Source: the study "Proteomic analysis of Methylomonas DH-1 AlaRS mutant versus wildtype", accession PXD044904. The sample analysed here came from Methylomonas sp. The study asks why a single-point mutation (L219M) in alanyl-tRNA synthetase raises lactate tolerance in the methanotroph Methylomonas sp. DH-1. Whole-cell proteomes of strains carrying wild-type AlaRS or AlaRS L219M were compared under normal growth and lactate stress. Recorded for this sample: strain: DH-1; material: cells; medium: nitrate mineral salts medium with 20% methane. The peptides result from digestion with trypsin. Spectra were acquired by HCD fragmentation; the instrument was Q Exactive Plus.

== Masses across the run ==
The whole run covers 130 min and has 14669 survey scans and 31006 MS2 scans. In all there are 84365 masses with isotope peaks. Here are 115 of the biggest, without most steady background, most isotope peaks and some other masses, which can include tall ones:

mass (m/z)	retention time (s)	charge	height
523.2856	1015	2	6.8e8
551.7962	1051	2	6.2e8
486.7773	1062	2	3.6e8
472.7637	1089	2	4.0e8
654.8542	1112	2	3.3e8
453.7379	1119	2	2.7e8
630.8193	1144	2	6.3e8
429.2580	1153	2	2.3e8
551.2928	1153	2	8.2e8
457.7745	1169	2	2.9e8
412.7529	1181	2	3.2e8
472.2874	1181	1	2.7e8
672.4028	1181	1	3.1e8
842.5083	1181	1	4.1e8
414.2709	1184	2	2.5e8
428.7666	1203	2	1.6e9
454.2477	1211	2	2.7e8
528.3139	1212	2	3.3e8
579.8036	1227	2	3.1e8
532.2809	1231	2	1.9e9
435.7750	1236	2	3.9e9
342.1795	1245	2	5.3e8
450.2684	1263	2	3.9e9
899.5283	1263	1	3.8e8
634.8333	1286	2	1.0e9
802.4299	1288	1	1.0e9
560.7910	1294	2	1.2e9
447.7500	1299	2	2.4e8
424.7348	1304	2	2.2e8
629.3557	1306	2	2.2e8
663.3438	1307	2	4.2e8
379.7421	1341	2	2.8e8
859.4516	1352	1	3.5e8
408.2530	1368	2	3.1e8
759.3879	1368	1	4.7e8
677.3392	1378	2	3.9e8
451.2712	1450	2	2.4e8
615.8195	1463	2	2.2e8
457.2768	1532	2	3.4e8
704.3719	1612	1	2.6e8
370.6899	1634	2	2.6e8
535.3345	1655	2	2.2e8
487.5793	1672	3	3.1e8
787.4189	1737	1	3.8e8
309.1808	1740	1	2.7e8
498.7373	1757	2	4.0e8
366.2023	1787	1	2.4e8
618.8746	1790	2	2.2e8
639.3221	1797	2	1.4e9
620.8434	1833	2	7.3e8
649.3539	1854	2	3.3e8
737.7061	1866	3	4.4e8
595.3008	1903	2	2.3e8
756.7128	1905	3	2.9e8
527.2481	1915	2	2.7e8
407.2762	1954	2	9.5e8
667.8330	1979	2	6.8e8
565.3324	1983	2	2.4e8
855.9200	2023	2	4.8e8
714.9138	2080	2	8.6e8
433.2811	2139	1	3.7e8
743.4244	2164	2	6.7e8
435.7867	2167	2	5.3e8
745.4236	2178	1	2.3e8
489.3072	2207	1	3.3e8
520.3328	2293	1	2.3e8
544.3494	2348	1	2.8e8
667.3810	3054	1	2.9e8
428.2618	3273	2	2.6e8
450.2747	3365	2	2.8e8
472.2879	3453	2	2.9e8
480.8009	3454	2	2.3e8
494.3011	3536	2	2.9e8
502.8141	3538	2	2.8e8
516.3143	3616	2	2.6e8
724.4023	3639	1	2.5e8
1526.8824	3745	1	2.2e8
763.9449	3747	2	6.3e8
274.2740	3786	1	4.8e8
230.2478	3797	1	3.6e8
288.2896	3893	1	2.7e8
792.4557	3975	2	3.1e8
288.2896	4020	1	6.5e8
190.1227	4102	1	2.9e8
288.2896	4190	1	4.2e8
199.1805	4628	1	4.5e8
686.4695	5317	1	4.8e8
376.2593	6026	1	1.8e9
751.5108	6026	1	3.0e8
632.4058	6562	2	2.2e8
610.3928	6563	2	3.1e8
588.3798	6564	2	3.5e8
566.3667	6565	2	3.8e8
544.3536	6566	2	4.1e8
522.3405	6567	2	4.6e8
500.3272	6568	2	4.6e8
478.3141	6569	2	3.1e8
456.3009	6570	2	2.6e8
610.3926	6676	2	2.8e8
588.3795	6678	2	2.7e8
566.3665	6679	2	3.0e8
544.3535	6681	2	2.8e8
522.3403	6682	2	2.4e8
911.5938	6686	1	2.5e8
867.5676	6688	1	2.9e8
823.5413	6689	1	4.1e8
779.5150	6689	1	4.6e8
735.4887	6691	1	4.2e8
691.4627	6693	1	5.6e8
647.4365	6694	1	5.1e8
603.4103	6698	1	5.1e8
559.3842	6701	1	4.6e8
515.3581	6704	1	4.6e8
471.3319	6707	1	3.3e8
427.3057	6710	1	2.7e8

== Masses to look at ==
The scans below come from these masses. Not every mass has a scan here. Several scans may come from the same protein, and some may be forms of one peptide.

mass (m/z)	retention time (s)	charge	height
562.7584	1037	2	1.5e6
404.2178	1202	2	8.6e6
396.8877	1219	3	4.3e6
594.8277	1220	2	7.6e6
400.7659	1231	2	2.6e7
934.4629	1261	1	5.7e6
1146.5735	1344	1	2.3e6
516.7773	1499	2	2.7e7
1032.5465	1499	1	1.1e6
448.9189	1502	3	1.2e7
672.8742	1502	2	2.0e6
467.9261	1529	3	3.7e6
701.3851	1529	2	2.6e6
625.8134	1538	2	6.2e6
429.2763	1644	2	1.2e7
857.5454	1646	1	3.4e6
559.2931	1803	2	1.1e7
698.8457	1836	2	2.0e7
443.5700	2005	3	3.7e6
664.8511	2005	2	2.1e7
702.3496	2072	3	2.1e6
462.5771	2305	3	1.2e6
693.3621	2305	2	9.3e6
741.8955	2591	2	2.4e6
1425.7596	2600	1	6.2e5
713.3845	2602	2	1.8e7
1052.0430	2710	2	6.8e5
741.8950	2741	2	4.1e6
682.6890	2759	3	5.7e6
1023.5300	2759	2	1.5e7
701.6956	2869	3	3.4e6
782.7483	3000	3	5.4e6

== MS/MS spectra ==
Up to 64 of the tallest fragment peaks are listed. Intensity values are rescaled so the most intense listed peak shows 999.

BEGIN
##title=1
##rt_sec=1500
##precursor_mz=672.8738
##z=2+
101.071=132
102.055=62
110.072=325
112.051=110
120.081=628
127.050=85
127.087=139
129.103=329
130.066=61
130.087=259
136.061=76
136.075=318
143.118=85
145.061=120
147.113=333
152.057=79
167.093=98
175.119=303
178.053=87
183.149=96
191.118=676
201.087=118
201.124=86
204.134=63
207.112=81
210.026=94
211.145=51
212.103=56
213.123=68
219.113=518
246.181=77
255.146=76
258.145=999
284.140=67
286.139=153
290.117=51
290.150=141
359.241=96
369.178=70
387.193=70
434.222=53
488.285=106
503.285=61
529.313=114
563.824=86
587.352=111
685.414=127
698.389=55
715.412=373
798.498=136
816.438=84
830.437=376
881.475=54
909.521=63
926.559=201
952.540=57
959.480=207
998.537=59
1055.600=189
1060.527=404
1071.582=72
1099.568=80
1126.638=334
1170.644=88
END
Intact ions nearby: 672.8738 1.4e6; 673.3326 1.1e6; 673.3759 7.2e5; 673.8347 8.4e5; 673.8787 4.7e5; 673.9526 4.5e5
Fragment ions: 191.118 = a2; 120.081 = F immonium; 219.113 = b2; 1126.638 = y9; 147.113 = y1; 129.103 = y1-H2O; 130.087 = y1-NH3; 926.559 = y7; 1055.600 = y8; 290.150 = b3; 798.498 = y6; 101.071 = Q immonium; 685.414 = y5; 529.313 = y4; 563.824 = y9++; 816.438 = b7; 1099.568 = b9; 246.181 = y2; 102.055 = E immonium
Rank 1: AFAEQIRPWVK - 99%
Source protein: Pyruvate dehydrogenase E1 component (aceE, A0A177MVR5, Methylomonas koyamae)

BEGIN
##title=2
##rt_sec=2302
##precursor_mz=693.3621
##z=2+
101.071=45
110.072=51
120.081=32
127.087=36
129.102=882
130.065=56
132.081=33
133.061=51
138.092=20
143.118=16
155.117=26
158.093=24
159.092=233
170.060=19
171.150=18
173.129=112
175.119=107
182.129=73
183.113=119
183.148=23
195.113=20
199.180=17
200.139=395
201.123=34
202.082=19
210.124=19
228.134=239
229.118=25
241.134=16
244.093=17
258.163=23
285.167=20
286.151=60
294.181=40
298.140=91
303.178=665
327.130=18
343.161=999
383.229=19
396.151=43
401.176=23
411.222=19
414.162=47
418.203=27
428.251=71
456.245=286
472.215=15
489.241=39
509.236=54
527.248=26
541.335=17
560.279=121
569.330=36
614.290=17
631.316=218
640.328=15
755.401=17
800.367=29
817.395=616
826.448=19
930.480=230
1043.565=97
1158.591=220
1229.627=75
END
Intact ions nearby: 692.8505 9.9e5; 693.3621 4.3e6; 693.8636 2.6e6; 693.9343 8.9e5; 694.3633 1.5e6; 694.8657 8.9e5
Fragment ions: 343.161 = b3; 129.102 = a1; 303.178 = y2; 817.395 = y7; 200.139 = a2; 456.245 = b4; 228.134 = b2; 159.092 = W immonium; 930.480 = y8; 1158.591 = y10; 631.316 = y6; 560.279 = y5; 175.119 = y1; 1043.565 = y9; 1229.627 = y11; 428.251 = a4; 286.151 = y2-NH3; 101.071 = Q immonium; 489.241 = y4; 569.330 = b5; 201.123 = DL-CO internal; 800.367 = y7-NH3; 418.203 = y3; 229.118 = DL internal; 158.093 = y1-NH3; 401.176 = y3-NH3; 285.167 = y2-H2O; 210.124 = b2-H2O; 826.448 = b7; 614.290 = y6-NH3; 244.093 = DQ internal; 541.335 = a5; 472.215 = y4-NH3
Rank 1: (+57.02)-VADLIWAAADQR - 85%
Source protein: Pyruvate dehydrogenase E1 component (aceE, A0A177MVR5, Methylomonas koyamae)

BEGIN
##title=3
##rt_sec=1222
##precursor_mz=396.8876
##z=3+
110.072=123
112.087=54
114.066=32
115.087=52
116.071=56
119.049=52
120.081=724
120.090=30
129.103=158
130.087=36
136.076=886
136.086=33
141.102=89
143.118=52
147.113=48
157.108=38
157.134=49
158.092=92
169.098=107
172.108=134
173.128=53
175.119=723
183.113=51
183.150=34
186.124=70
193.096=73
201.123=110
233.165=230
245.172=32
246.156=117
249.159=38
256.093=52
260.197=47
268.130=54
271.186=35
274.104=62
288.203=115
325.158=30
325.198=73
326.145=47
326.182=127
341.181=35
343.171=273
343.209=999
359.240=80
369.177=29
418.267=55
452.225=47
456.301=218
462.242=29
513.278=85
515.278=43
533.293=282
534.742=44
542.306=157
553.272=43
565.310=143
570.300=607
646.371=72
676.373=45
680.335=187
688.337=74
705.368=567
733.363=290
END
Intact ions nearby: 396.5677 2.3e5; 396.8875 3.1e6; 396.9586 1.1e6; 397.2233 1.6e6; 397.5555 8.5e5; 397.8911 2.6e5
Fragment ions: 343.209 = y3; 136.076 = Y immonium; 175.119 = y1; 570.300 = b6; 705.368 = a7; 733.363 = b7; 343.171 = b3; 542.306 = a6; 172.108 = y3++; 326.182 = y3-NH3; 246.156 = y2; 169.098 = PA internal; 158.092 = y1-NH3; 141.102 = PA-CO internal; 513.278 = b5; 325.198 = y3-H2O; 112.087 = R-NH3 immonium; 326.145 = b3-NH3; 676.373 = y6; 553.272 = b6-NH3; 157.108 = y1-H2O
Rank 1: RADLGGYLPAR - 99%
Source protein: Pyruvate dehydrogenase E1 component (aceE, A0A177MVR5, Methylomonas koyamae)

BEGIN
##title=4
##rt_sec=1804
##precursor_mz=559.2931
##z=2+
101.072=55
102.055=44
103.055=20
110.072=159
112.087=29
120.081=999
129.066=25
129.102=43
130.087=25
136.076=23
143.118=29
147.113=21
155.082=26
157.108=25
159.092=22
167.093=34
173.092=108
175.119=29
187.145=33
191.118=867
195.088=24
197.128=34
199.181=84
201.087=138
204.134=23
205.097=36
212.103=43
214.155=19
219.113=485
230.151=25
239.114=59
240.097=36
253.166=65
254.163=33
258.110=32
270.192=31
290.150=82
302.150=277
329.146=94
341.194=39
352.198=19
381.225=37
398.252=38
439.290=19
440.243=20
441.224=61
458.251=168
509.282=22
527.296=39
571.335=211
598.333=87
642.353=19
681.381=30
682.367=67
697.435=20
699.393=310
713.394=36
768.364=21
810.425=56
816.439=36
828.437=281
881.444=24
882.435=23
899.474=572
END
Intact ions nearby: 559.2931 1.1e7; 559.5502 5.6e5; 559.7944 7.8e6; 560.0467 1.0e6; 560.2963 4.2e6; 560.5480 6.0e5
Compared with scan 1, the neutral mass is about 227.16 Da lighter. Shared peaks include that scan's b2, b3 and b7. Shifted by that mass: that scan's y4 to 302.150 (y2 here), y5 to 458.251 (y3 here), y6 to 571.335 (y4 here), y7 to 699.393 (y5 here), y8 to 828.437 (y6 here).
Fragment ions: 120.081 = F immonium; 191.118 = a2; 899.474 = y7; 219.113 = b2; 699.393 = y5; 828.437 = y6; 302.150 = y2; 571.335 = y4; 458.251 = y3; 201.087 = AE internal; 173.092 = AE-CO internal; 329.146 = AEQ internal; 290.150 = b3; 682.367 = y5-NH3; 441.224 = y3-NH3; 810.425 = y6-H2O; 101.072 = Q immonium; 102.055 = E immonium; 527.296 = EQIR internal; 398.252 = QIR internal; 816.439 = b7; 205.097 = y1; 240.097 = EQ-H2O internal; 254.163 = RP internal; 258.110 = EQ internal; 270.192 = IR internal; 112.087 = R-NH3 immonium; 159.092 = W immonium; 440.243 = y3-H2O
Rank 1: AFAEQIRPW - 99%
Source protein: Pyruvate dehydrogenase E1 component (aceE, A0A177MVR5, Methylomonas koyamae)

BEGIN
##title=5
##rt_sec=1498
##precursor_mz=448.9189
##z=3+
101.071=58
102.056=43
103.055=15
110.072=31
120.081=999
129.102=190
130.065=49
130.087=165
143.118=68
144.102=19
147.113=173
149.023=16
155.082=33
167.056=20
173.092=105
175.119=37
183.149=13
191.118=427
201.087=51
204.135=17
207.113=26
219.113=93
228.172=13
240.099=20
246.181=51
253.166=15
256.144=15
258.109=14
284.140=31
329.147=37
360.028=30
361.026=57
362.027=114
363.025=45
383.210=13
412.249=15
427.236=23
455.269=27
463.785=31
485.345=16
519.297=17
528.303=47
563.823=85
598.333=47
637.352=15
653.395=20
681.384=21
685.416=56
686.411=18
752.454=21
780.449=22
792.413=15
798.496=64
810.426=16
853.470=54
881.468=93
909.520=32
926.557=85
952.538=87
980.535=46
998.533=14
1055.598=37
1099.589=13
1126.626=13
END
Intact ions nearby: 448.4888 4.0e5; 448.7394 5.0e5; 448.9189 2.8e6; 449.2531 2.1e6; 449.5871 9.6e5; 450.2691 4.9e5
The same neutral mass as scan 1, at another charge and at about the same time. Shared peaks include that scan's y1, y2, y5, y6, y7, y8, y9 and y9++.
Fragment ions: 120.081 = F immonium; 191.118 = a2; 129.102 = y1-H2O; 147.113 = y1; 130.087 = y1-NH3; 173.092 = AE-CO internal; 219.113 = b2; 563.823 = y9++; 926.557 = y7; 798.496 = y6; 101.071 = Q immonium; 685.416 = y5; 201.087 = AE internal; 246.181 = y2; 528.303 = y8++; 102.056 = E immonium; 329.147 = AEQ internal; 1055.598 = y8; 909.520 = y7-NH3; 284.140 = PW internal; 463.785 = y7++; 455.269 = y7-NH3++; 240.099 = EQ-H2O internal; 519.297 = y8-H2O++; 256.144 = PW-CO internal; 637.352 = y10++; 258.109 = EQ internal; 1126.626 = y9; 383.210 = PWV internal; 228.172 = y2-H2O
Rank 1: AFAEQIRPWVK - 99%
Source protein: Pyruvate dehydrogenase E1 component (aceE, A0A177MVR5, Methylomonas koyamae)

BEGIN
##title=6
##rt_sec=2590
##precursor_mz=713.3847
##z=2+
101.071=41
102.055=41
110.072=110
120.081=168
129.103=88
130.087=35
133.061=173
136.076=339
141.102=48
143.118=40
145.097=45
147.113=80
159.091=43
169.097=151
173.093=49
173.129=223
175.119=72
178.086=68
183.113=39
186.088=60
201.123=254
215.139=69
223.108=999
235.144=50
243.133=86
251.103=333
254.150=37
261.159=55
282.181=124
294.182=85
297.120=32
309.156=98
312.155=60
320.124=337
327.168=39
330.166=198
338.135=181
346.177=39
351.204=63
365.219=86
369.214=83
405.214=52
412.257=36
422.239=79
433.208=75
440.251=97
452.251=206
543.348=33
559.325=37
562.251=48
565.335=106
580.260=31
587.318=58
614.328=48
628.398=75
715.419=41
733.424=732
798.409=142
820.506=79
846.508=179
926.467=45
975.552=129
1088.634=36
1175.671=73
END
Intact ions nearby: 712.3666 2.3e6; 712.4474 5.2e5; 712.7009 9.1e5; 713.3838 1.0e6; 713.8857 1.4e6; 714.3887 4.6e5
Fragment ions: 223.108 = a2; 733.424 = y7; 136.076 = Y immonium; 320.124 = b3-H2O; 251.103 = b2; 201.123 = SL internal; 173.129 = SL-CO internal; 452.251 = y4; 330.166 = SLE internal; 338.135 = b3; 846.508 = y8; 120.081 = F immonium; 169.097 = PA internal; 975.552 = y9; 282.181 = IPA internal; 565.335 = y5; 440.251 = PALSA internal; 129.103 = y1-H2O; 365.219 = y3; 243.133 = LE internal; 294.182 = y2; 369.214 = PALS internal; 147.113 = y1; 433.208 = b4-H2O; 1175.671 = y11; 215.139 = LE-CO internal; 312.155 = SLE-H2O internal; 587.318 = PALSAF internal; 141.102 = PA-CO internal; 562.251 = b5-H2O; 715.419 = y7-H2O; 102.055 = E immonium; 183.113 = SL-H2O internal; 1088.634 = y10; 130.087 = y1-NH3; 580.260 = b5
Rank 1: SYSLEIPALSAFK - 99%
Source protein: Pyruvate dehydrogenase E1 component (aceE, A0A177MVR5, Methylomonas koyamae)

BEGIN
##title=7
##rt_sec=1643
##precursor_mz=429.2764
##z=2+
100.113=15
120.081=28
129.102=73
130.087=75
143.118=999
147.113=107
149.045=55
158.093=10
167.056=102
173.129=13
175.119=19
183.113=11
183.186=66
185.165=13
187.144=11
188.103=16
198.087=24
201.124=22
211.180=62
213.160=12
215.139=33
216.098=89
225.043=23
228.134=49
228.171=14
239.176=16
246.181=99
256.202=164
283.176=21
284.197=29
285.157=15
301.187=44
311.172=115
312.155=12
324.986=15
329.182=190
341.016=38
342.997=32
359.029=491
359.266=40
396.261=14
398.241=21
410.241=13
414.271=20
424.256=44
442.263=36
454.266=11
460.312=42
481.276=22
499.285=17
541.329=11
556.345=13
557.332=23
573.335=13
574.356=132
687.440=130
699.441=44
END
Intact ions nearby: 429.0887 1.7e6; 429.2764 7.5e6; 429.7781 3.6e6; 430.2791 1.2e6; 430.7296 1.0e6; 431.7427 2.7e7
Fragment ions: 143.118 = a1; 329.182 = LNT internal; 256.202 = a2; 574.356 = y5; 687.440 = y6; 311.172 = LNT-H2O internal; 147.113 = y1; 246.181 = y2; 216.098 = NT internal; 130.087 = y1-NH3; 129.102 = y1-H2O; 228.134 = LN internal; 460.312 = y4; 359.266 = y3; 442.263 = LNTL internal; 215.139 = TL internal; 284.197 = b2; 198.087 = NT-H2O internal; 557.332 = y5-NH3; 481.276 = b4-H2O; 398.241 = b3; 499.285 = b4; 188.103 = NT-CO internal; 228.171 = y2-H2O; 556.345 = y5-H2O; 185.165 = LV-CO internal; 213.160 = LV internal; 187.144 = TL-CO internal
Rank 1: (+57.02)-ILNTLVK - 90%
Source protein: Pyruvate dehydrogenase E1 component (aceE, A0A177MVR5, Methylomonas koyamae)

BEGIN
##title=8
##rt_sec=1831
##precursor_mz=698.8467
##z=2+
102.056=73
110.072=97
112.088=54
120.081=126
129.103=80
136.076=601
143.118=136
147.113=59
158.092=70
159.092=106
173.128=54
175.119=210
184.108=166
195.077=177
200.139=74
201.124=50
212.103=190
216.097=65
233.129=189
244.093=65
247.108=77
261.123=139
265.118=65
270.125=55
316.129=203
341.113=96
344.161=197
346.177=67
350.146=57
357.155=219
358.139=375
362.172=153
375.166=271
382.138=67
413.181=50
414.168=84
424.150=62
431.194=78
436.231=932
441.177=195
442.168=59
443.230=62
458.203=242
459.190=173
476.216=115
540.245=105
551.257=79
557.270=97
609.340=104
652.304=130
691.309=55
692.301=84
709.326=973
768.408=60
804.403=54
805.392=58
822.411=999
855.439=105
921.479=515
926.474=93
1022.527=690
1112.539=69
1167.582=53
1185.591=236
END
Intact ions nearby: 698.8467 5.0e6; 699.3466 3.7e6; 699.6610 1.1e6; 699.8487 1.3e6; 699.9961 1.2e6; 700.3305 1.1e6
Fragment ions: 822.411 = y8; 709.326 = y7; 436.231 = y4; 1022.527 = y10; 136.076 = Y immonium; 921.479 = y9; 358.139 = b3-NH3; 375.166 = b3; 458.203 = b4-H2O; 1185.591 = y11; 357.155 = b3-H2O; 175.119 = y1; 344.161 = PYT-H2O internal; 212.103 = b2; 233.129 = PY-CO internal; 195.077 = b2-NH3; 459.190 = b4-NH3; 184.108 = a2; 362.172 = PYT internal; 261.123 = PY internal; 652.304 = y6; 120.081 = F immonium; 476.216 = b4; 557.270 = b5-H2O; 692.301 = y7-NH3; 551.257 = y5; 247.108 = YT-H2O internal; 158.092 = y1-NH3; 265.118 = YT internal; 805.392 = y8-NH3; 804.403 = y8-H2O; 112.088 = R-NH3 immonium; 173.128 = TV-CO internal; 1167.582 = y11-H2O; 201.124 = TV internal
Rank 1: NPYTVLGTDGFGR - 99%
Source protein: Pyruvate dehydrogenase E1 component (aceE, A0A177MVR5, Methylomonas koyamae)

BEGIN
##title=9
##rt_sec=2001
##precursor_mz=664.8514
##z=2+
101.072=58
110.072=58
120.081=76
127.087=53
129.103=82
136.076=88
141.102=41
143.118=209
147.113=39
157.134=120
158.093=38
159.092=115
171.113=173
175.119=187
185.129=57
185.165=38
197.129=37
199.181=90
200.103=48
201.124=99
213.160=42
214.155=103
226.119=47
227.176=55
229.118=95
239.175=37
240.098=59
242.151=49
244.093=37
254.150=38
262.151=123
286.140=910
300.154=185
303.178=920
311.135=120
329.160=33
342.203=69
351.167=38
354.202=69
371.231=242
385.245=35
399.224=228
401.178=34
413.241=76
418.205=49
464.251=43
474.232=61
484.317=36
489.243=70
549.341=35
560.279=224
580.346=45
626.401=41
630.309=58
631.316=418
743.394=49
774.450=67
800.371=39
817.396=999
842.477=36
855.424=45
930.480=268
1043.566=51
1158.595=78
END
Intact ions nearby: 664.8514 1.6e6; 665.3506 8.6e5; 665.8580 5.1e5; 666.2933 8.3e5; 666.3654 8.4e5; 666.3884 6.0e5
Relative to scan 2, the neutral mass is about 57.02 Da lighter. The peaks in common include that scan's y3, y4, y5, y6, y7, y8, y9 and y10. Shifted by that mass: scan 2's b2 to 171.113, b3 to 286.140, b4 to 399.224.
Fragment ions: 817.396 = y7; 303.178 = y2; 286.140 = b3; 631.316 = y6; 930.480 = y8; 371.231 = a4; 399.224 = b4; 560.279 = y5; 143.118 = a2; 175.119 = y1; 300.154 = ADL internal; 171.113 = b2; 159.092 = W immonium; 201.124 = DL-CO internal; 229.118 = DL internal; 199.181 = LI-CO internal; 1158.595 = y10; 413.241 = ADLI internal; 489.243 = y4; 342.203 = DLI internal; 101.072 = Q immonium; 227.176 = LI internal; 1043.566 = y9; 418.205 = y3; 800.371 = y7-NH3; 158.093 = y1-NH3; 244.093 = DQ internal; 401.178 = y3-NH3; 329.160 = WAA internal
Rank 1: VADLIWAAADQR - 99%
Source protein: Pyruvate dehydrogenase E1 component (aceE, A0A177MVR5, Methylomonas koyamae)

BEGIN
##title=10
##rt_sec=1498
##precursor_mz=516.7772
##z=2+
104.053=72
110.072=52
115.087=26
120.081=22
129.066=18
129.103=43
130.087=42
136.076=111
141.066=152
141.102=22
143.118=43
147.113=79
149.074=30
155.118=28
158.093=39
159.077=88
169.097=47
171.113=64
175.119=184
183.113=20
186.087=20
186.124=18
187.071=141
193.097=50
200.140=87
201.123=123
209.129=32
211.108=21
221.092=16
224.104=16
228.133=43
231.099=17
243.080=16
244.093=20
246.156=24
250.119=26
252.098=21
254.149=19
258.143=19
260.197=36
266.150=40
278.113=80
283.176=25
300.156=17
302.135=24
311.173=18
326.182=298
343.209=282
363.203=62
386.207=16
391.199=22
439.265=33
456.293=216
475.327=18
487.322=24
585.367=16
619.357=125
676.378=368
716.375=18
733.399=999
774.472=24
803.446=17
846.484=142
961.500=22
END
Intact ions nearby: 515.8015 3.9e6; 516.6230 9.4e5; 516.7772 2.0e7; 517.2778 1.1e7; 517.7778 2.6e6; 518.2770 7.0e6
Compared with scan 3, this peptide measures about 156.10 Da lighter. Recurring here: that scan's y1, y2, y3 and y6. Moved by the same mass: that scan's b3 to 187.071 (b2 here).
Fragment ions: 733.399 = y7; 676.378 = y6; 326.182 = y3-NH3; 343.209 = y3; 456.293 = y4; 175.119 = y1; 846.484 = y8; 187.071 = b2; 619.357 = y5; 136.076 = Y immonium; 159.077 = a2; 278.113 = GGY internal; 171.113 = LG internal; 193.097 = GY-CO internal; 169.097 = PA internal; 143.118 = LG-CO internal; 228.133 = LGG internal; 158.093 = y1-NH3; 439.265 = y4-NH3; 246.156 = y2; 391.199 = LGGY internal; 141.102 = PA-CO internal; 716.375 = y7-NH3; 300.156 = b3; 221.092 = GY internal
Rank 1: ADLGGYLPAR - 99%
Source protein: Pyruvate dehydrogenase E1 component (aceE, A0A177MVR5, Methylomonas koyamae)

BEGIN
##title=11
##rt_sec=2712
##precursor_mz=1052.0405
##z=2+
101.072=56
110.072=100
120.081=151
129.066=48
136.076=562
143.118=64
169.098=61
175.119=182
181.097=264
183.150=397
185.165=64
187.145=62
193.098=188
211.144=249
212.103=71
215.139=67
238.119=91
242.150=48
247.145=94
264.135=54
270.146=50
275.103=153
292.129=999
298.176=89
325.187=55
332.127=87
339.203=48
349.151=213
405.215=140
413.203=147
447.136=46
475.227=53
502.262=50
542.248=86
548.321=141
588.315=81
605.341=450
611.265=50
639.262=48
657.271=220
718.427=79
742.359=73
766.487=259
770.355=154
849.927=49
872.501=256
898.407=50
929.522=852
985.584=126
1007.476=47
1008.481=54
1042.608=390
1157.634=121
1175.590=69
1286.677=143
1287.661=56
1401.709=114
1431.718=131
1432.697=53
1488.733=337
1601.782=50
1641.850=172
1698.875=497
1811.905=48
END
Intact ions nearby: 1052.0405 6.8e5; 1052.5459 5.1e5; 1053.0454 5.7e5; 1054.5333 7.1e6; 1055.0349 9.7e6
Fragment ions: no ion series assigned
Rank 1: unidentified

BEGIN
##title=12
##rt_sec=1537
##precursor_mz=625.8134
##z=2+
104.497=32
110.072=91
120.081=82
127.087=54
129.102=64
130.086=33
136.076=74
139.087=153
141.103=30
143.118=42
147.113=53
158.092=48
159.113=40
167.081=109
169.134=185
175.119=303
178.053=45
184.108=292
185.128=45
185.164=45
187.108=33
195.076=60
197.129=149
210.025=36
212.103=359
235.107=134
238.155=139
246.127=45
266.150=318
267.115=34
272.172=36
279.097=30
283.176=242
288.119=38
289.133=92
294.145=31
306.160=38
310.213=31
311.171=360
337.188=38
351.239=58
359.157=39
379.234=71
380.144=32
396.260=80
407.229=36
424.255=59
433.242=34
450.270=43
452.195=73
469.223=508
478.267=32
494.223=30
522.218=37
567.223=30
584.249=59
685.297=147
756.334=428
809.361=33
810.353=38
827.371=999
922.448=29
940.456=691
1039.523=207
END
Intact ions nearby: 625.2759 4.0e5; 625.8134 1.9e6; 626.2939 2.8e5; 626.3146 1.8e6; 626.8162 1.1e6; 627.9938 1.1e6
Fragment ions: 827.371 = y7; 940.456 = y8; 469.223 = y3; 756.334 = y6; 311.171 = b3; 212.103 = b2; 175.119 = y1; 184.108 = a2; 283.176 = a3; 1039.523 = y9; 169.134 = PV-CO internal; 197.129 = PV internal; 685.297 = y5; 289.133 = y2-NH3; 396.260 = a4; 136.076 = Y immonium; 452.195 = y3-NH3; 584.249 = y4; 424.255 = b4; 158.092 = y1-NH3; 185.128 = IA internal; 359.157 = AATD internal; 306.160 = y2; 810.353 = y7-NH3; 288.119 = ATD internal; 809.361 = y7-H2O; 380.144 = TDY internal; 310.213 = PVI internal; 567.223 = y4-NH3; 279.097 = DY internal; 922.448 = y8-H2O
Rank 1: (+57.02)-GPVIAATDYMR - 60%
Source protein: Pyruvate dehydrogenase E1 component (aceE, A0A177MVR5, Methylomonas koyamae), if the peptide is right

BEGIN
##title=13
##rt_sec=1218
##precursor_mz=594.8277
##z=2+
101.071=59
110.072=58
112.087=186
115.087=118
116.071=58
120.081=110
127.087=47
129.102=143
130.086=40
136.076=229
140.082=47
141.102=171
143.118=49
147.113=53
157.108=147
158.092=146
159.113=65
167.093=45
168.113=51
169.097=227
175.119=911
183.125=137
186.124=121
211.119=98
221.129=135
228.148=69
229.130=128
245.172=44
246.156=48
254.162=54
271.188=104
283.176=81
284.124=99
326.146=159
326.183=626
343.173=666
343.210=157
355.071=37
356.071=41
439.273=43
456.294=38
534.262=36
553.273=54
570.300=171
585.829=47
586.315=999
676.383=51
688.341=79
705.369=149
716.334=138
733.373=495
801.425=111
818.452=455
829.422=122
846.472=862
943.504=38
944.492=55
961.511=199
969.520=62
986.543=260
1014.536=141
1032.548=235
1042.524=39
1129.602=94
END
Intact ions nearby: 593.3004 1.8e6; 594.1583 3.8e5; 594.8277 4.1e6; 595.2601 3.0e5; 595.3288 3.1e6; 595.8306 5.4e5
The same neutral mass as scan 3, in a different charge state and at about the same time. The peaks in common include scan 3's b3, b6, b7, y1, y2, y3 and y6.
Fragment ions: 586.315 = precursor-NH3++; 175.119 = y1; 846.472 = y8; 343.173 = b3; 326.183 = y3-NH3; 733.373 = b7; 986.543 = a10; 1032.548 = y10; 136.076 = Y immonium; 169.097 = PA internal; 961.511 = y9; 112.087 = R-NH3 immonium; 141.102 = PA-CO internal; 570.300 = b6; 326.146 = b3-NH3; 343.210 = y3; 705.369 = a7; 157.108 = y1-H2O; 158.092 = y1-NH3; 1014.536 = b10; 716.334 = b7-NH3; 229.130 = y2-NH3; 829.422 = b8-NH3; 211.119 = b2-NH3; 228.148 = b2; 944.492 = y9-NH3; 553.273 = b6-NH3; 676.383 = y6; 246.156 = y2; 585.829 = precursor-H2O++; 439.273 = y4-NH3; 456.294 = y4; 943.504 = b9
Rank 1: RADLGGYLPAR - 99%
Source protein: Pyruvate dehydrogenase E1 component (aceE, A0A177MVR5, Methylomonas koyamae)

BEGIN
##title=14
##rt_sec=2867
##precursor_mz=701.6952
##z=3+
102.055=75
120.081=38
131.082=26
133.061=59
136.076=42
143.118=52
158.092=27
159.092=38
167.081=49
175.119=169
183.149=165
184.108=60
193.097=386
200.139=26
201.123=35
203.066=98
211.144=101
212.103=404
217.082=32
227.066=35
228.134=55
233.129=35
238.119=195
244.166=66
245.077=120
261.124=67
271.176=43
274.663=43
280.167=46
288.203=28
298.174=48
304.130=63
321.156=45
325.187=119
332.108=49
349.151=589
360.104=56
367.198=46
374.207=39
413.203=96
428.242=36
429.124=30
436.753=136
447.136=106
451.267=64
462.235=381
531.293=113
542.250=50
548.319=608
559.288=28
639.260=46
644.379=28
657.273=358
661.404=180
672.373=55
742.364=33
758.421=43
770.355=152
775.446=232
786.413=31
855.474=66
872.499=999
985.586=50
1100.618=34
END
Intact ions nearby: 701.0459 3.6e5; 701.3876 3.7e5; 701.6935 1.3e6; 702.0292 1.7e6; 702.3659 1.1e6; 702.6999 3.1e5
Fragment ions: 872.499 = y7; 548.319 = y4; 349.151 = b2; 212.103 = PN internal; 193.097 = a1; 462.235 = b3; 657.273 = PISDED internal; 775.446 = y6; 661.404 = y5; 175.119 = y1; 183.149 = LP-CO internal; 436.753 = y7++; 245.077 = DE internal; 325.187 = LPN internal; 531.293 = y4-NH3; 447.136 = SDED internal; 211.144 = LP internal; 203.066 = SD internal; 413.203 = PISD internal; 102.055 = E immonium; 261.124 = PY internal; 855.474 = y7-NH3; 451.267 = y3; 184.108 = PN-CO internal; 360.104 = DED internal; 228.134 = NL internal; 672.373 = b5; 985.586 = y8; 332.108 = SDE internal; 298.174 = PIS internal; 280.167 = PIS-H2O internal; 321.156 = a2; 758.421 = y6-NH3; 274.663 = y4++; 271.176 = y2-NH3; 136.076 = Y immonium; 374.207 = LPY internal; 428.242 = y7-NH3++; 227.066 = DE-H2O internal; 233.129 = PY-CO internal; 201.123 = IS internal; 1100.618 = y9; 217.082 = DE-CO internal; 644.379 = y5-NH3; 559.288 = b4; 288.203 = y2; 158.092 = y1-NH3; 200.139 = NL-CO internal
Rank 1: (+57.02)-YQLPISDEDLPNLPYIR - 75%
Source protein: Pyruvate dehydrogenase E1 component (aceE, A0A177MVR5, Methylomonas koyamae), if the peptide is right

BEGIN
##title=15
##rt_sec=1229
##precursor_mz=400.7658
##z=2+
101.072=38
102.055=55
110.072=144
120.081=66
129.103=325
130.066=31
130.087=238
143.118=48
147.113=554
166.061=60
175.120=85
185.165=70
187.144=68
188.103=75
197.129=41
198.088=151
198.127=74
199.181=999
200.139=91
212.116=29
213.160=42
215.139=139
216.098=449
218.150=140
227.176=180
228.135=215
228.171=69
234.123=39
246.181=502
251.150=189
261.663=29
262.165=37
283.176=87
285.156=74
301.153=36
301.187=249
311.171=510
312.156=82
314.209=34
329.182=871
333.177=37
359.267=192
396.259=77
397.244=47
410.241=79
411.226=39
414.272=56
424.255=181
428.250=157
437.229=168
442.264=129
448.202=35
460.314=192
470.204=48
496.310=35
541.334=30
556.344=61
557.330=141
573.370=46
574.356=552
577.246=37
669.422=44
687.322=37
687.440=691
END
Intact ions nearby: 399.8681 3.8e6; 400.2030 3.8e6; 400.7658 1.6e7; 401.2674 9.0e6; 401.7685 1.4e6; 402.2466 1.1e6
Relative to scan 7, the neutral mass is about 57.02 Da lighter. The peaks in common include that scan's y1, y2, y3, y4, y5 and y6. Moved by the same mass: scan 7's b2 to 227.176, b4 to 442.264.
Fragment ions: 199.181 = a2; 329.182 = LNT internal; 687.440 = y6; 147.113 = y1; 574.356 = y5; 311.171 = LNT-H2O internal; 246.181 = y2; 216.098 = NT internal; 129.103 = y1-H2O; 130.087 = y1-NH3; 228.135 = LN internal; 359.267 = y3; 460.314 = y4; 424.255 = b4-H2O; 227.176 = b2; 428.250 = NTLV internal; 198.088 = NT-H2O internal; 557.330 = y5-NH3; 215.139 = TL internal; 442.264 = b4; 200.139 = LN-CO internal; 188.103 = NT-CO internal; 185.165 = LV-CO internal; 228.171 = y2-H2O; 187.144 = TL-CO internal; 556.344 = y5-H2O; 414.272 = a4; 213.160 = LV internal; 197.129 = TL-H2O internal; 314.209 = TLV internal
Rank 1: ILNTLVK - 99%
Source protein: Pyruvate dehydrogenase E1 component (aceE, A0A177MVR5, Methylomonas koyamae)

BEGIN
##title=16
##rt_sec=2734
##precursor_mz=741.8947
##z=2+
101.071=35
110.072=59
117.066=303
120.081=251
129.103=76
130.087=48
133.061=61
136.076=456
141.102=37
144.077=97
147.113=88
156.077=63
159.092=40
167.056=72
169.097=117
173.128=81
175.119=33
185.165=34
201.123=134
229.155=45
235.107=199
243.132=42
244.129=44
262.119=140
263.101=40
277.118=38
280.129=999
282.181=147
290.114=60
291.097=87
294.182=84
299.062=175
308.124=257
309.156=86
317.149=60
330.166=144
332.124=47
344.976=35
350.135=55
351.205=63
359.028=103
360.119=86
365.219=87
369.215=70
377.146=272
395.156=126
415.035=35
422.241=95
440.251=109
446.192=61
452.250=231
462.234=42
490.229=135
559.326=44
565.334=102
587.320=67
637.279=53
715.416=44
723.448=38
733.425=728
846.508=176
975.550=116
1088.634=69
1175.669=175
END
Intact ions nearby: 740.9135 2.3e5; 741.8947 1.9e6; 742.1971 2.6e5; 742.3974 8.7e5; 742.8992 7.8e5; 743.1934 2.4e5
Relative to scan 6, the neutral mass is about 57.02 Da heavier. Shared peaks include that scan's y3, y4, y5, y7, y8, y9, y10 and y11. Shifted by that mass: scan 6's b2 to 308.124, b3 to 395.156, b5 to 637.279.
Fragment ions: 280.129 = a2; 733.425 = y7; 136.076 = Y immonium; 117.066 = a1; 377.146 = b3-H2O; 308.124 = b2; 120.081 = F immonium; 452.250 = y4; 846.508 = y8; 1175.669 = y11; 282.181 = IPA internal; 330.166 = SLE internal; 490.229 = b4-H2O; 201.123 = SL internal; 395.156 = b3; 169.097 = PA internal; 975.550 = y9; 440.251 = PALSA internal; 565.334 = y5; 147.113 = y1; 365.219 = y3; 294.182 = y2; 173.128 = SL-CO internal; 129.103 = y1-H2O; 369.215 = PALS internal; 1088.634 = y10; 587.320 = PALSAF internal; 290.114 = b2-H2O; 637.279 = b5; 130.087 = y1-NH3; 715.416 = y7-H2O; 243.132 = LE internal; 141.102 = PA-CO internal
Rank 1: (+57.02)-SYSLEIPALSAFK - 70%
Source protein: Pyruvate dehydrogenase E1 component (aceE, A0A177MVR5, Methylomonas koyamae), if the peptide is right

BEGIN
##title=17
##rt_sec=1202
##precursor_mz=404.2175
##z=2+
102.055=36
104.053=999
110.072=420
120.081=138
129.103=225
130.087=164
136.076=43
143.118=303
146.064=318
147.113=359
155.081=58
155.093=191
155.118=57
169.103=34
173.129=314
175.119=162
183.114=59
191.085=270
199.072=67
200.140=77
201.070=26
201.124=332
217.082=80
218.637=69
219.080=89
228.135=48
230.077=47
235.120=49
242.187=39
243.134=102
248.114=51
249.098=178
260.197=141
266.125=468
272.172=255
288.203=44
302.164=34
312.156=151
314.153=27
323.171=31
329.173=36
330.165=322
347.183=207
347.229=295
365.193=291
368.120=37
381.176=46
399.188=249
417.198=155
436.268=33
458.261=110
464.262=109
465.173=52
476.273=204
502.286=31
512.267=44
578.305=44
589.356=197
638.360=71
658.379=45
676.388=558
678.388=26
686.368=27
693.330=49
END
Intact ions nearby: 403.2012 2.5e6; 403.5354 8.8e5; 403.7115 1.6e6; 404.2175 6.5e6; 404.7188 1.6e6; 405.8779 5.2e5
Fragment ions: 104.053 = M immonium; 676.388 = y6; 147.113 = y1; 330.165 = SLE internal; 347.229 = y3; 191.085 = a2; 129.103 = y1-H2O; 476.273 = y4; 589.356 = y5; 130.087 = y1-NH3; 417.198 = SLES internal; 312.156 = SLE-H2O internal; 260.197 = y2; 458.261 = y4-H2O; 219.080 = b2; 658.379 = y6-H2O; 242.187 = y2-H2O; 102.055 = E immonium; 314.153 = b3-H2O; 201.070 = b2-H2O
Rank 1: MSLESIK - 98%
Source protein: Pyruvate dehydrogenase E1 component (aceE, A0A177MVR5, Methylomonas koyamae)

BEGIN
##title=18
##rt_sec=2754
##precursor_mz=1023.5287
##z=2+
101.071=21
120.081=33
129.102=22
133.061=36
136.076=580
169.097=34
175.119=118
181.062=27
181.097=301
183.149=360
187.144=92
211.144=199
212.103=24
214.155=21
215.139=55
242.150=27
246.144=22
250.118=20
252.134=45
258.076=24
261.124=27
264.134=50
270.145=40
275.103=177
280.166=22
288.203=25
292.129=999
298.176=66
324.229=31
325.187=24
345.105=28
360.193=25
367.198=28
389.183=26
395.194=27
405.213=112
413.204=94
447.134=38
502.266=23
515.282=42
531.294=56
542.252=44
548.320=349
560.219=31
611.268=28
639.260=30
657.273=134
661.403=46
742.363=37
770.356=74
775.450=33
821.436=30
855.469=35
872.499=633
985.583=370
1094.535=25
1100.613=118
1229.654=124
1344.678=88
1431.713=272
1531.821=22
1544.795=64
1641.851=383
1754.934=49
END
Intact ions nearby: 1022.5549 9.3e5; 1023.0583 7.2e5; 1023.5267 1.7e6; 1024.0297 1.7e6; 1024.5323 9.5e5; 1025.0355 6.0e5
Fragment ions: 292.129 = b2; 872.499 = y7; 136.076 = Y immonium; 1641.851 = y14; 985.583 = y8; 183.149 = LP-CO internal; 548.320 = y4; 1431.713 = y12; 211.144 = LP internal; 275.103 = b2-NH3; 657.273 = PISDED internal; 1229.654 = y10; 1100.613 = y9; 175.119 = y1; 405.213 = b3; 413.204 = PISD internal; 1344.678 = y11; 298.176 = PIS internal; 1544.795 = y13; 531.294 = y4-NH3; 264.134 = a2; 1754.934 = y15; 661.403 = y5; 447.134 = SDED internal; 855.469 = y7-NH3; 775.450 = y6; 324.229 = LPI internal; 261.124 = PY internal; 242.150 = QL internal; 288.203 = y2; 212.103 = PN internal; 325.187 = LPN internal; 502.266 = b4; 280.166 = PIS-H2O internal; 214.155 = QL-CO internal; 101.071 = Q immonium
Rank 1: YQLPISDEDLPNLPYIR - 99%
Source protein: Pyruvate dehydrogenase E1 component (aceE, A0A177MVR5, Methylomonas koyamae)

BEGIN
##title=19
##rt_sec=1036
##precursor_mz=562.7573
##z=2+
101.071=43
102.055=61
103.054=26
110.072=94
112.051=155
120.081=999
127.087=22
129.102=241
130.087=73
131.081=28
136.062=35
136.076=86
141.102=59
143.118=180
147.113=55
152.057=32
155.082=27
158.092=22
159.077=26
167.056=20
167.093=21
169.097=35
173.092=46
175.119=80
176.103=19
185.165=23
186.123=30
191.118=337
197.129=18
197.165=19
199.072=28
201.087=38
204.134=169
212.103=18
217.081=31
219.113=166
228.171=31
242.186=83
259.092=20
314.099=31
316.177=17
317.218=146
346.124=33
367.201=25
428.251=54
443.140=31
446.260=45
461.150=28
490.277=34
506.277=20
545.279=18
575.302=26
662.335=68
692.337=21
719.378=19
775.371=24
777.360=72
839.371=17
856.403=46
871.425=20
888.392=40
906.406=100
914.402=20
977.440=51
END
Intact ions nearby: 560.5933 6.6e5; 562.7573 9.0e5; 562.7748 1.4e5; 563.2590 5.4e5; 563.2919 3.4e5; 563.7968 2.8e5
Fragment ions: 120.081 = F immonium; 191.118 = a2; 129.102 = y1-H2O; 219.113 = b2; 906.406 = y7; 242.186 = y2-H2O; 130.087 = y1-NH3; 777.360 = y6; 662.335 = y5; 102.055 = E immonium; 147.113 = y1; 428.251 = y3-H2O; 977.440 = y8; 173.092 = AE-CO internal; 446.260 = y3; 888.392 = y7-H2O; 201.087 = AE internal; 217.081 = SE internal; 199.072 = SE-H2O internal; 461.150 = EDSE internal; 575.302 = y4
Rank 1: FAEDSEE(+57.02)LK - 55%
Source protein: Pyruvate dehydrogenase E1 component (aceE, A0A177MVR5, Methylomonas koyamae), if the peptide is right

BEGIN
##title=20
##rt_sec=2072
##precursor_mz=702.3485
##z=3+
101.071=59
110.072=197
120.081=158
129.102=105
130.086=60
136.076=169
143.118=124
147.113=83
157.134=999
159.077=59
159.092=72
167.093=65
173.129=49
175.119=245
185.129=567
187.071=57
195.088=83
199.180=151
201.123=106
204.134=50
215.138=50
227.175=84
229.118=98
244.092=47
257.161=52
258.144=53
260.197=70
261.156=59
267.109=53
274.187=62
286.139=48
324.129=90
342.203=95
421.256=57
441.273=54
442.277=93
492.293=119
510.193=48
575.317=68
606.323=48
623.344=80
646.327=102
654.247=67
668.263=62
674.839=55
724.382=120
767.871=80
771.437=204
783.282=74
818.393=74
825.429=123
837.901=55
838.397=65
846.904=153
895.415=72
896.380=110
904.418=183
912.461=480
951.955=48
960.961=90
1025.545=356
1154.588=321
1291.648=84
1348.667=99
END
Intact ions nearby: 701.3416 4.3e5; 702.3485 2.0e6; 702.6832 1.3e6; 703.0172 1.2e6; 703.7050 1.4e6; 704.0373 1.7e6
Fragment ions: 157.134 = a2; 185.129 = b2; 912.461 = y8; 1025.545 = y9; 1154.588 = y10; 175.119 = y1; 110.072 = H immonium; 904.418 = y17++; 120.081 = F immonium; 846.904 = y16++; 199.180 = LL-CO internal; 825.429 = y7; 724.382 = y6; 492.293 = y4; 201.123 = IS internal; 646.327 = y11++; 1348.667 = y12; 229.118 = LD internal; 342.203 = LLD internal; 960.961 = y18++; 324.129 = EGH internal; 227.175 = LL internal; 1291.648 = y11; 195.088 = GH internal; 767.871 = y14++; 818.393 = y15++; 895.415 = y17-H2O++; 167.093 = GH-CO internal; 838.397 = y16-NH3++; 274.187 = y2; 159.077 = GT internal; 187.071 = GE internal; 421.256 = y3; 674.839 = y12++; 837.901 = y16-H2O++; 267.109 = HE internal; 257.161 = y2-NH3; 173.129 = IS-CO internal; 286.139 = LDG internal; 951.955 = y18-H2O++; 244.092 = GEG internal
Rank 1: ALLDGTGEGHEISTTMAFVR - 99%
Source protein: Pyruvate dehydrogenase E1 component (aceE, A0A177MVR5, Methylomonas koyamae)

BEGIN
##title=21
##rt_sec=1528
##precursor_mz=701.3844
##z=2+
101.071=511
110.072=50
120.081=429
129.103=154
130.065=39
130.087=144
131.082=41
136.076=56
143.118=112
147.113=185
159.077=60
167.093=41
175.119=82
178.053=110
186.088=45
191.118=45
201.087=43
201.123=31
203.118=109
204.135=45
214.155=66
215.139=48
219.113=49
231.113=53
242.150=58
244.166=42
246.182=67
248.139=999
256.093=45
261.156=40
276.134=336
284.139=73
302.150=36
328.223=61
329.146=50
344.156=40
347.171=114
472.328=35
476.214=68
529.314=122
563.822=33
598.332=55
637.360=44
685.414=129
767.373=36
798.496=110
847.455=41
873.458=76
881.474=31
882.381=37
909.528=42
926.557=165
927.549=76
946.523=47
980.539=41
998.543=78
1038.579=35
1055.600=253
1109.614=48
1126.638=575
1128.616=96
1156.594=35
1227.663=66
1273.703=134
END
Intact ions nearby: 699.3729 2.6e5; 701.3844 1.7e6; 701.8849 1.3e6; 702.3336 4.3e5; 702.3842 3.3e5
Relative to scan 5, this peptide measures about 57.02 Da heavier. Recurring here: scan 5's y2, y5, y6, y7, y8, y9, y9++ and y10++. Moved by the same mass: scan 5's b2 to 276.134.
Fragment ions: 248.139 = a2; 1126.638 = y9; 101.071 = a1; 120.081 = F immonium; 276.134 = b2; 1055.600 = y8; 147.113 = y1; 926.557 = y7; 129.103 = y1-H2O; 130.087 = y1-NH3; 1273.703 = y10; 685.414 = y5; 529.314 = y4; 347.171 = b3; 798.496 = y6; 873.458 = b7; 284.139 = PW internal; 476.214 = b4; 246.182 = y2; 214.155 = QI-CO internal; 242.150 = QI internal; 329.146 = AEQ internal; 219.113 = FA internal; 1109.614 = y9-NH3; 191.118 = FA-CO internal; 637.360 = y10++; 201.087 = AE internal; 909.528 = y7-NH3; 1156.594 = b9; 1038.579 = y8-NH3; 563.822 = y9++
Rank 1: (+57.02)-AFAEQIRPWVK - 85%
Source protein: Pyruvate dehydrogenase E1 component (aceE, A0A177MVR5, Methylomonas koyamae)

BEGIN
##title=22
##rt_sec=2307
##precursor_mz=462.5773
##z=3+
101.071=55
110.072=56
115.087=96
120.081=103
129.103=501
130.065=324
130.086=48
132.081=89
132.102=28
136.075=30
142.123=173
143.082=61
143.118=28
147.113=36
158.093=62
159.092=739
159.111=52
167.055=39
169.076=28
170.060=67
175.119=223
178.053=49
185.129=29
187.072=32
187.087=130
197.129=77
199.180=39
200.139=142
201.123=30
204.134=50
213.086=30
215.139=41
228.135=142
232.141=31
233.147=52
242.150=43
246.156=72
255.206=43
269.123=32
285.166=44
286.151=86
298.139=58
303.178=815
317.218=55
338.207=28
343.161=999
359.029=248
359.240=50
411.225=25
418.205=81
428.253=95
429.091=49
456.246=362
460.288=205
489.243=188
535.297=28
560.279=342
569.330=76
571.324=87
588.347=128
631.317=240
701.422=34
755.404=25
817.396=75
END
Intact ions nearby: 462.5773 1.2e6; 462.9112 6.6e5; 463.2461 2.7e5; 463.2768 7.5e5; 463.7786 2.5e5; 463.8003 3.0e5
The same neutral mass as scan 2, in a different charge state and at about the same time. The peaks in common include that scan's b5, y1, y2, y3, y4, y5, y6 and y7.
Fragment ions: 343.161 = b3; 303.178 = y2; 159.092 = W immonium; 129.103 = a1; 456.246 = b4; 560.279 = y5; 631.317 = y6; 175.119 = y1; 489.243 = y4; 228.135 = b2; 200.139 = a2; 115.087 = AA-CO internal; 428.253 = a4; 286.151 = y2-NH3; 418.205 = y3; 569.330 = b5; 817.396 = y7; 158.093 = y1-NH3; 143.082 = AA internal; 101.071 = Q immonium; 285.166 = y2-H2O; 187.072 = AD internal; 755.404 = b6
Rank 1: (+57.02)-VADLIWAAADQR - 75%
Source protein: Pyruvate dehydrogenase E1 component (aceE, A0A177MVR5, Methylomonas koyamae), if the peptide is right

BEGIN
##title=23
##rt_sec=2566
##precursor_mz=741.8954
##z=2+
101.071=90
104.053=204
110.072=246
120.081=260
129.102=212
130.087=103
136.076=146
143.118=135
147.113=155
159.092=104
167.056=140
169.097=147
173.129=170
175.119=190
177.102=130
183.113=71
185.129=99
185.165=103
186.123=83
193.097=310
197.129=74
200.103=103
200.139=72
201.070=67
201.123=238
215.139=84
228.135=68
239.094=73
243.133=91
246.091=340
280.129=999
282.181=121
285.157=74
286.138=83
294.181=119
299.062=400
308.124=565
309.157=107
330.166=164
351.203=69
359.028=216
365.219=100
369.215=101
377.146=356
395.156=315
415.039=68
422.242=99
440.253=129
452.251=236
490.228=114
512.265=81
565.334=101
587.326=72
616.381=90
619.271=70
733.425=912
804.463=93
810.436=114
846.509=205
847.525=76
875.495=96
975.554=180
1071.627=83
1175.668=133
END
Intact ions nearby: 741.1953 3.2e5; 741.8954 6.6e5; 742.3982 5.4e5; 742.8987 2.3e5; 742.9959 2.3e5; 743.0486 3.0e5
Relative to scan 6, this peptide measures about 57.02 Da heavier. Shared peaks include scan 6's y2, y3, y4, y5, y7, y8, y9 and y11. Shifted by that mass: scan 6's b2 to 308.124, b3 to 395.156.
Fragment ions: 280.129 = a2; 733.425 = y7; 308.124 = b2; 377.146 = b3-H2O; 395.156 = b3; 120.081 = F immonium; 201.123 = SL internal; 452.251 = y4; 129.102 = y1-H2O; 846.509 = y8; 975.554 = y9; 173.129 = SL-CO internal; 330.166 = SLE internal; 147.113 = y1; 169.097 = PA internal; 136.076 = Y immonium; 1175.668 = y11; 440.253 = PALSA internal; 282.181 = IPA internal; 294.181 = y2; 490.228 = b4-H2O; 130.087 = y1-NH3; 565.334 = y5; 369.215 = PALS internal; 365.219 = y3; 185.129 = AL internal; 243.133 = LE internal; 215.139 = LE-CO internal; 183.113 = SL-H2O internal; 619.271 = b5-H2O
Rank 1: (+57.02)-SYSLEIPALSAFK - 60%
Source protein: Pyruvate dehydrogenase E1 component (aceE, A0A177MVR5, Methylomonas koyamae), if the peptide is right

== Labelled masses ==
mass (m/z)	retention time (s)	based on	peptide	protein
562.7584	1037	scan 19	FAEDSEE(+57.02)LK (uncertain)	aceE, if the peptide is right
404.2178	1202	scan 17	MSLESIK	aceE
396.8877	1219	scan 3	RADLGGYLPAR	aceE
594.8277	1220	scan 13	RADLGGYLPAR	aceE
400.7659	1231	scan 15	ILNTLVK	aceE
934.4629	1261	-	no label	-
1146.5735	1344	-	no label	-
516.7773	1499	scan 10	ADLGGYLPAR	aceE
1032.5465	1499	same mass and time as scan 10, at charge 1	ADLGGYLPAR	aceE
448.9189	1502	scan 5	AFAEQIRPWVK	aceE
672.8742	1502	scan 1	AFAEQIRPWVK	aceE
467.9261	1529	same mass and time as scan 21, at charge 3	(+57.02)-AFAEQIRPWVK	aceE
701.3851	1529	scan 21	(+57.02)-AFAEQIRPWVK	aceE
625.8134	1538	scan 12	(+57.02)-GPVIAATDYMR (uncertain)	aceE, if the peptide is right
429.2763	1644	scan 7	(+57.02)-ILNTLVK	aceE
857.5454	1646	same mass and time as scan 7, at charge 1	(+57.02)-ILNTLVK	aceE
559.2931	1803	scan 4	AFAEQIRPW	aceE
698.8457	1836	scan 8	NPYTVLGTDGFGR	aceE
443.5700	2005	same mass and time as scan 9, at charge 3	VADLIWAAADQR	aceE
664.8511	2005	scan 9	VADLIWAAADQR	aceE
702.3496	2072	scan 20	ALLDGTGEGHEISTTMAFVR	aceE
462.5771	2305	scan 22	(+57.02)-VADLIWAAADQR (uncertain)	aceE, if the peptide is right
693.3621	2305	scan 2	(+57.02)-VADLIWAAADQR	aceE
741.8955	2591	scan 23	(+57.02)-SYSLEIPALSAFK (uncertain)	aceE, if the peptide is right
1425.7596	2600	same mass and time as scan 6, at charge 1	SYSLEIPALSAFK	aceE
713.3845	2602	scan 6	SYSLEIPALSAFK	aceE
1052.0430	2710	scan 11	no label	-
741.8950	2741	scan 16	(+57.02)-SYSLEIPALSAFK (uncertain)	aceE, if the peptide is right
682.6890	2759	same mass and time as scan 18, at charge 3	YQLPISDEDLPNLPYIR	aceE
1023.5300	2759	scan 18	YQLPISDEDLPNLPYIR	aceE
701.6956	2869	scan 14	(+57.02)-YQLPISDEDLPNLPYIR (uncertain)	aceE, if the peptide is right
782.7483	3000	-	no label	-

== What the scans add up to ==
- Scans 1, 2, 3, 4, 5, 6, 7, 8, 9, 10, 13, 15, 17, 18, 20 and 21: 11 peptides of Pyruvate dehydrogenase E1 component (aceE, A0A177MVR5, Methylomonas koyamae). These scans cover residues 414-420, 426-442, 457-467, 471-510, 610-621 and 811-834 of its 890 residues. Scans 12, 14, 16, 19, 22 and 23 may belong here too.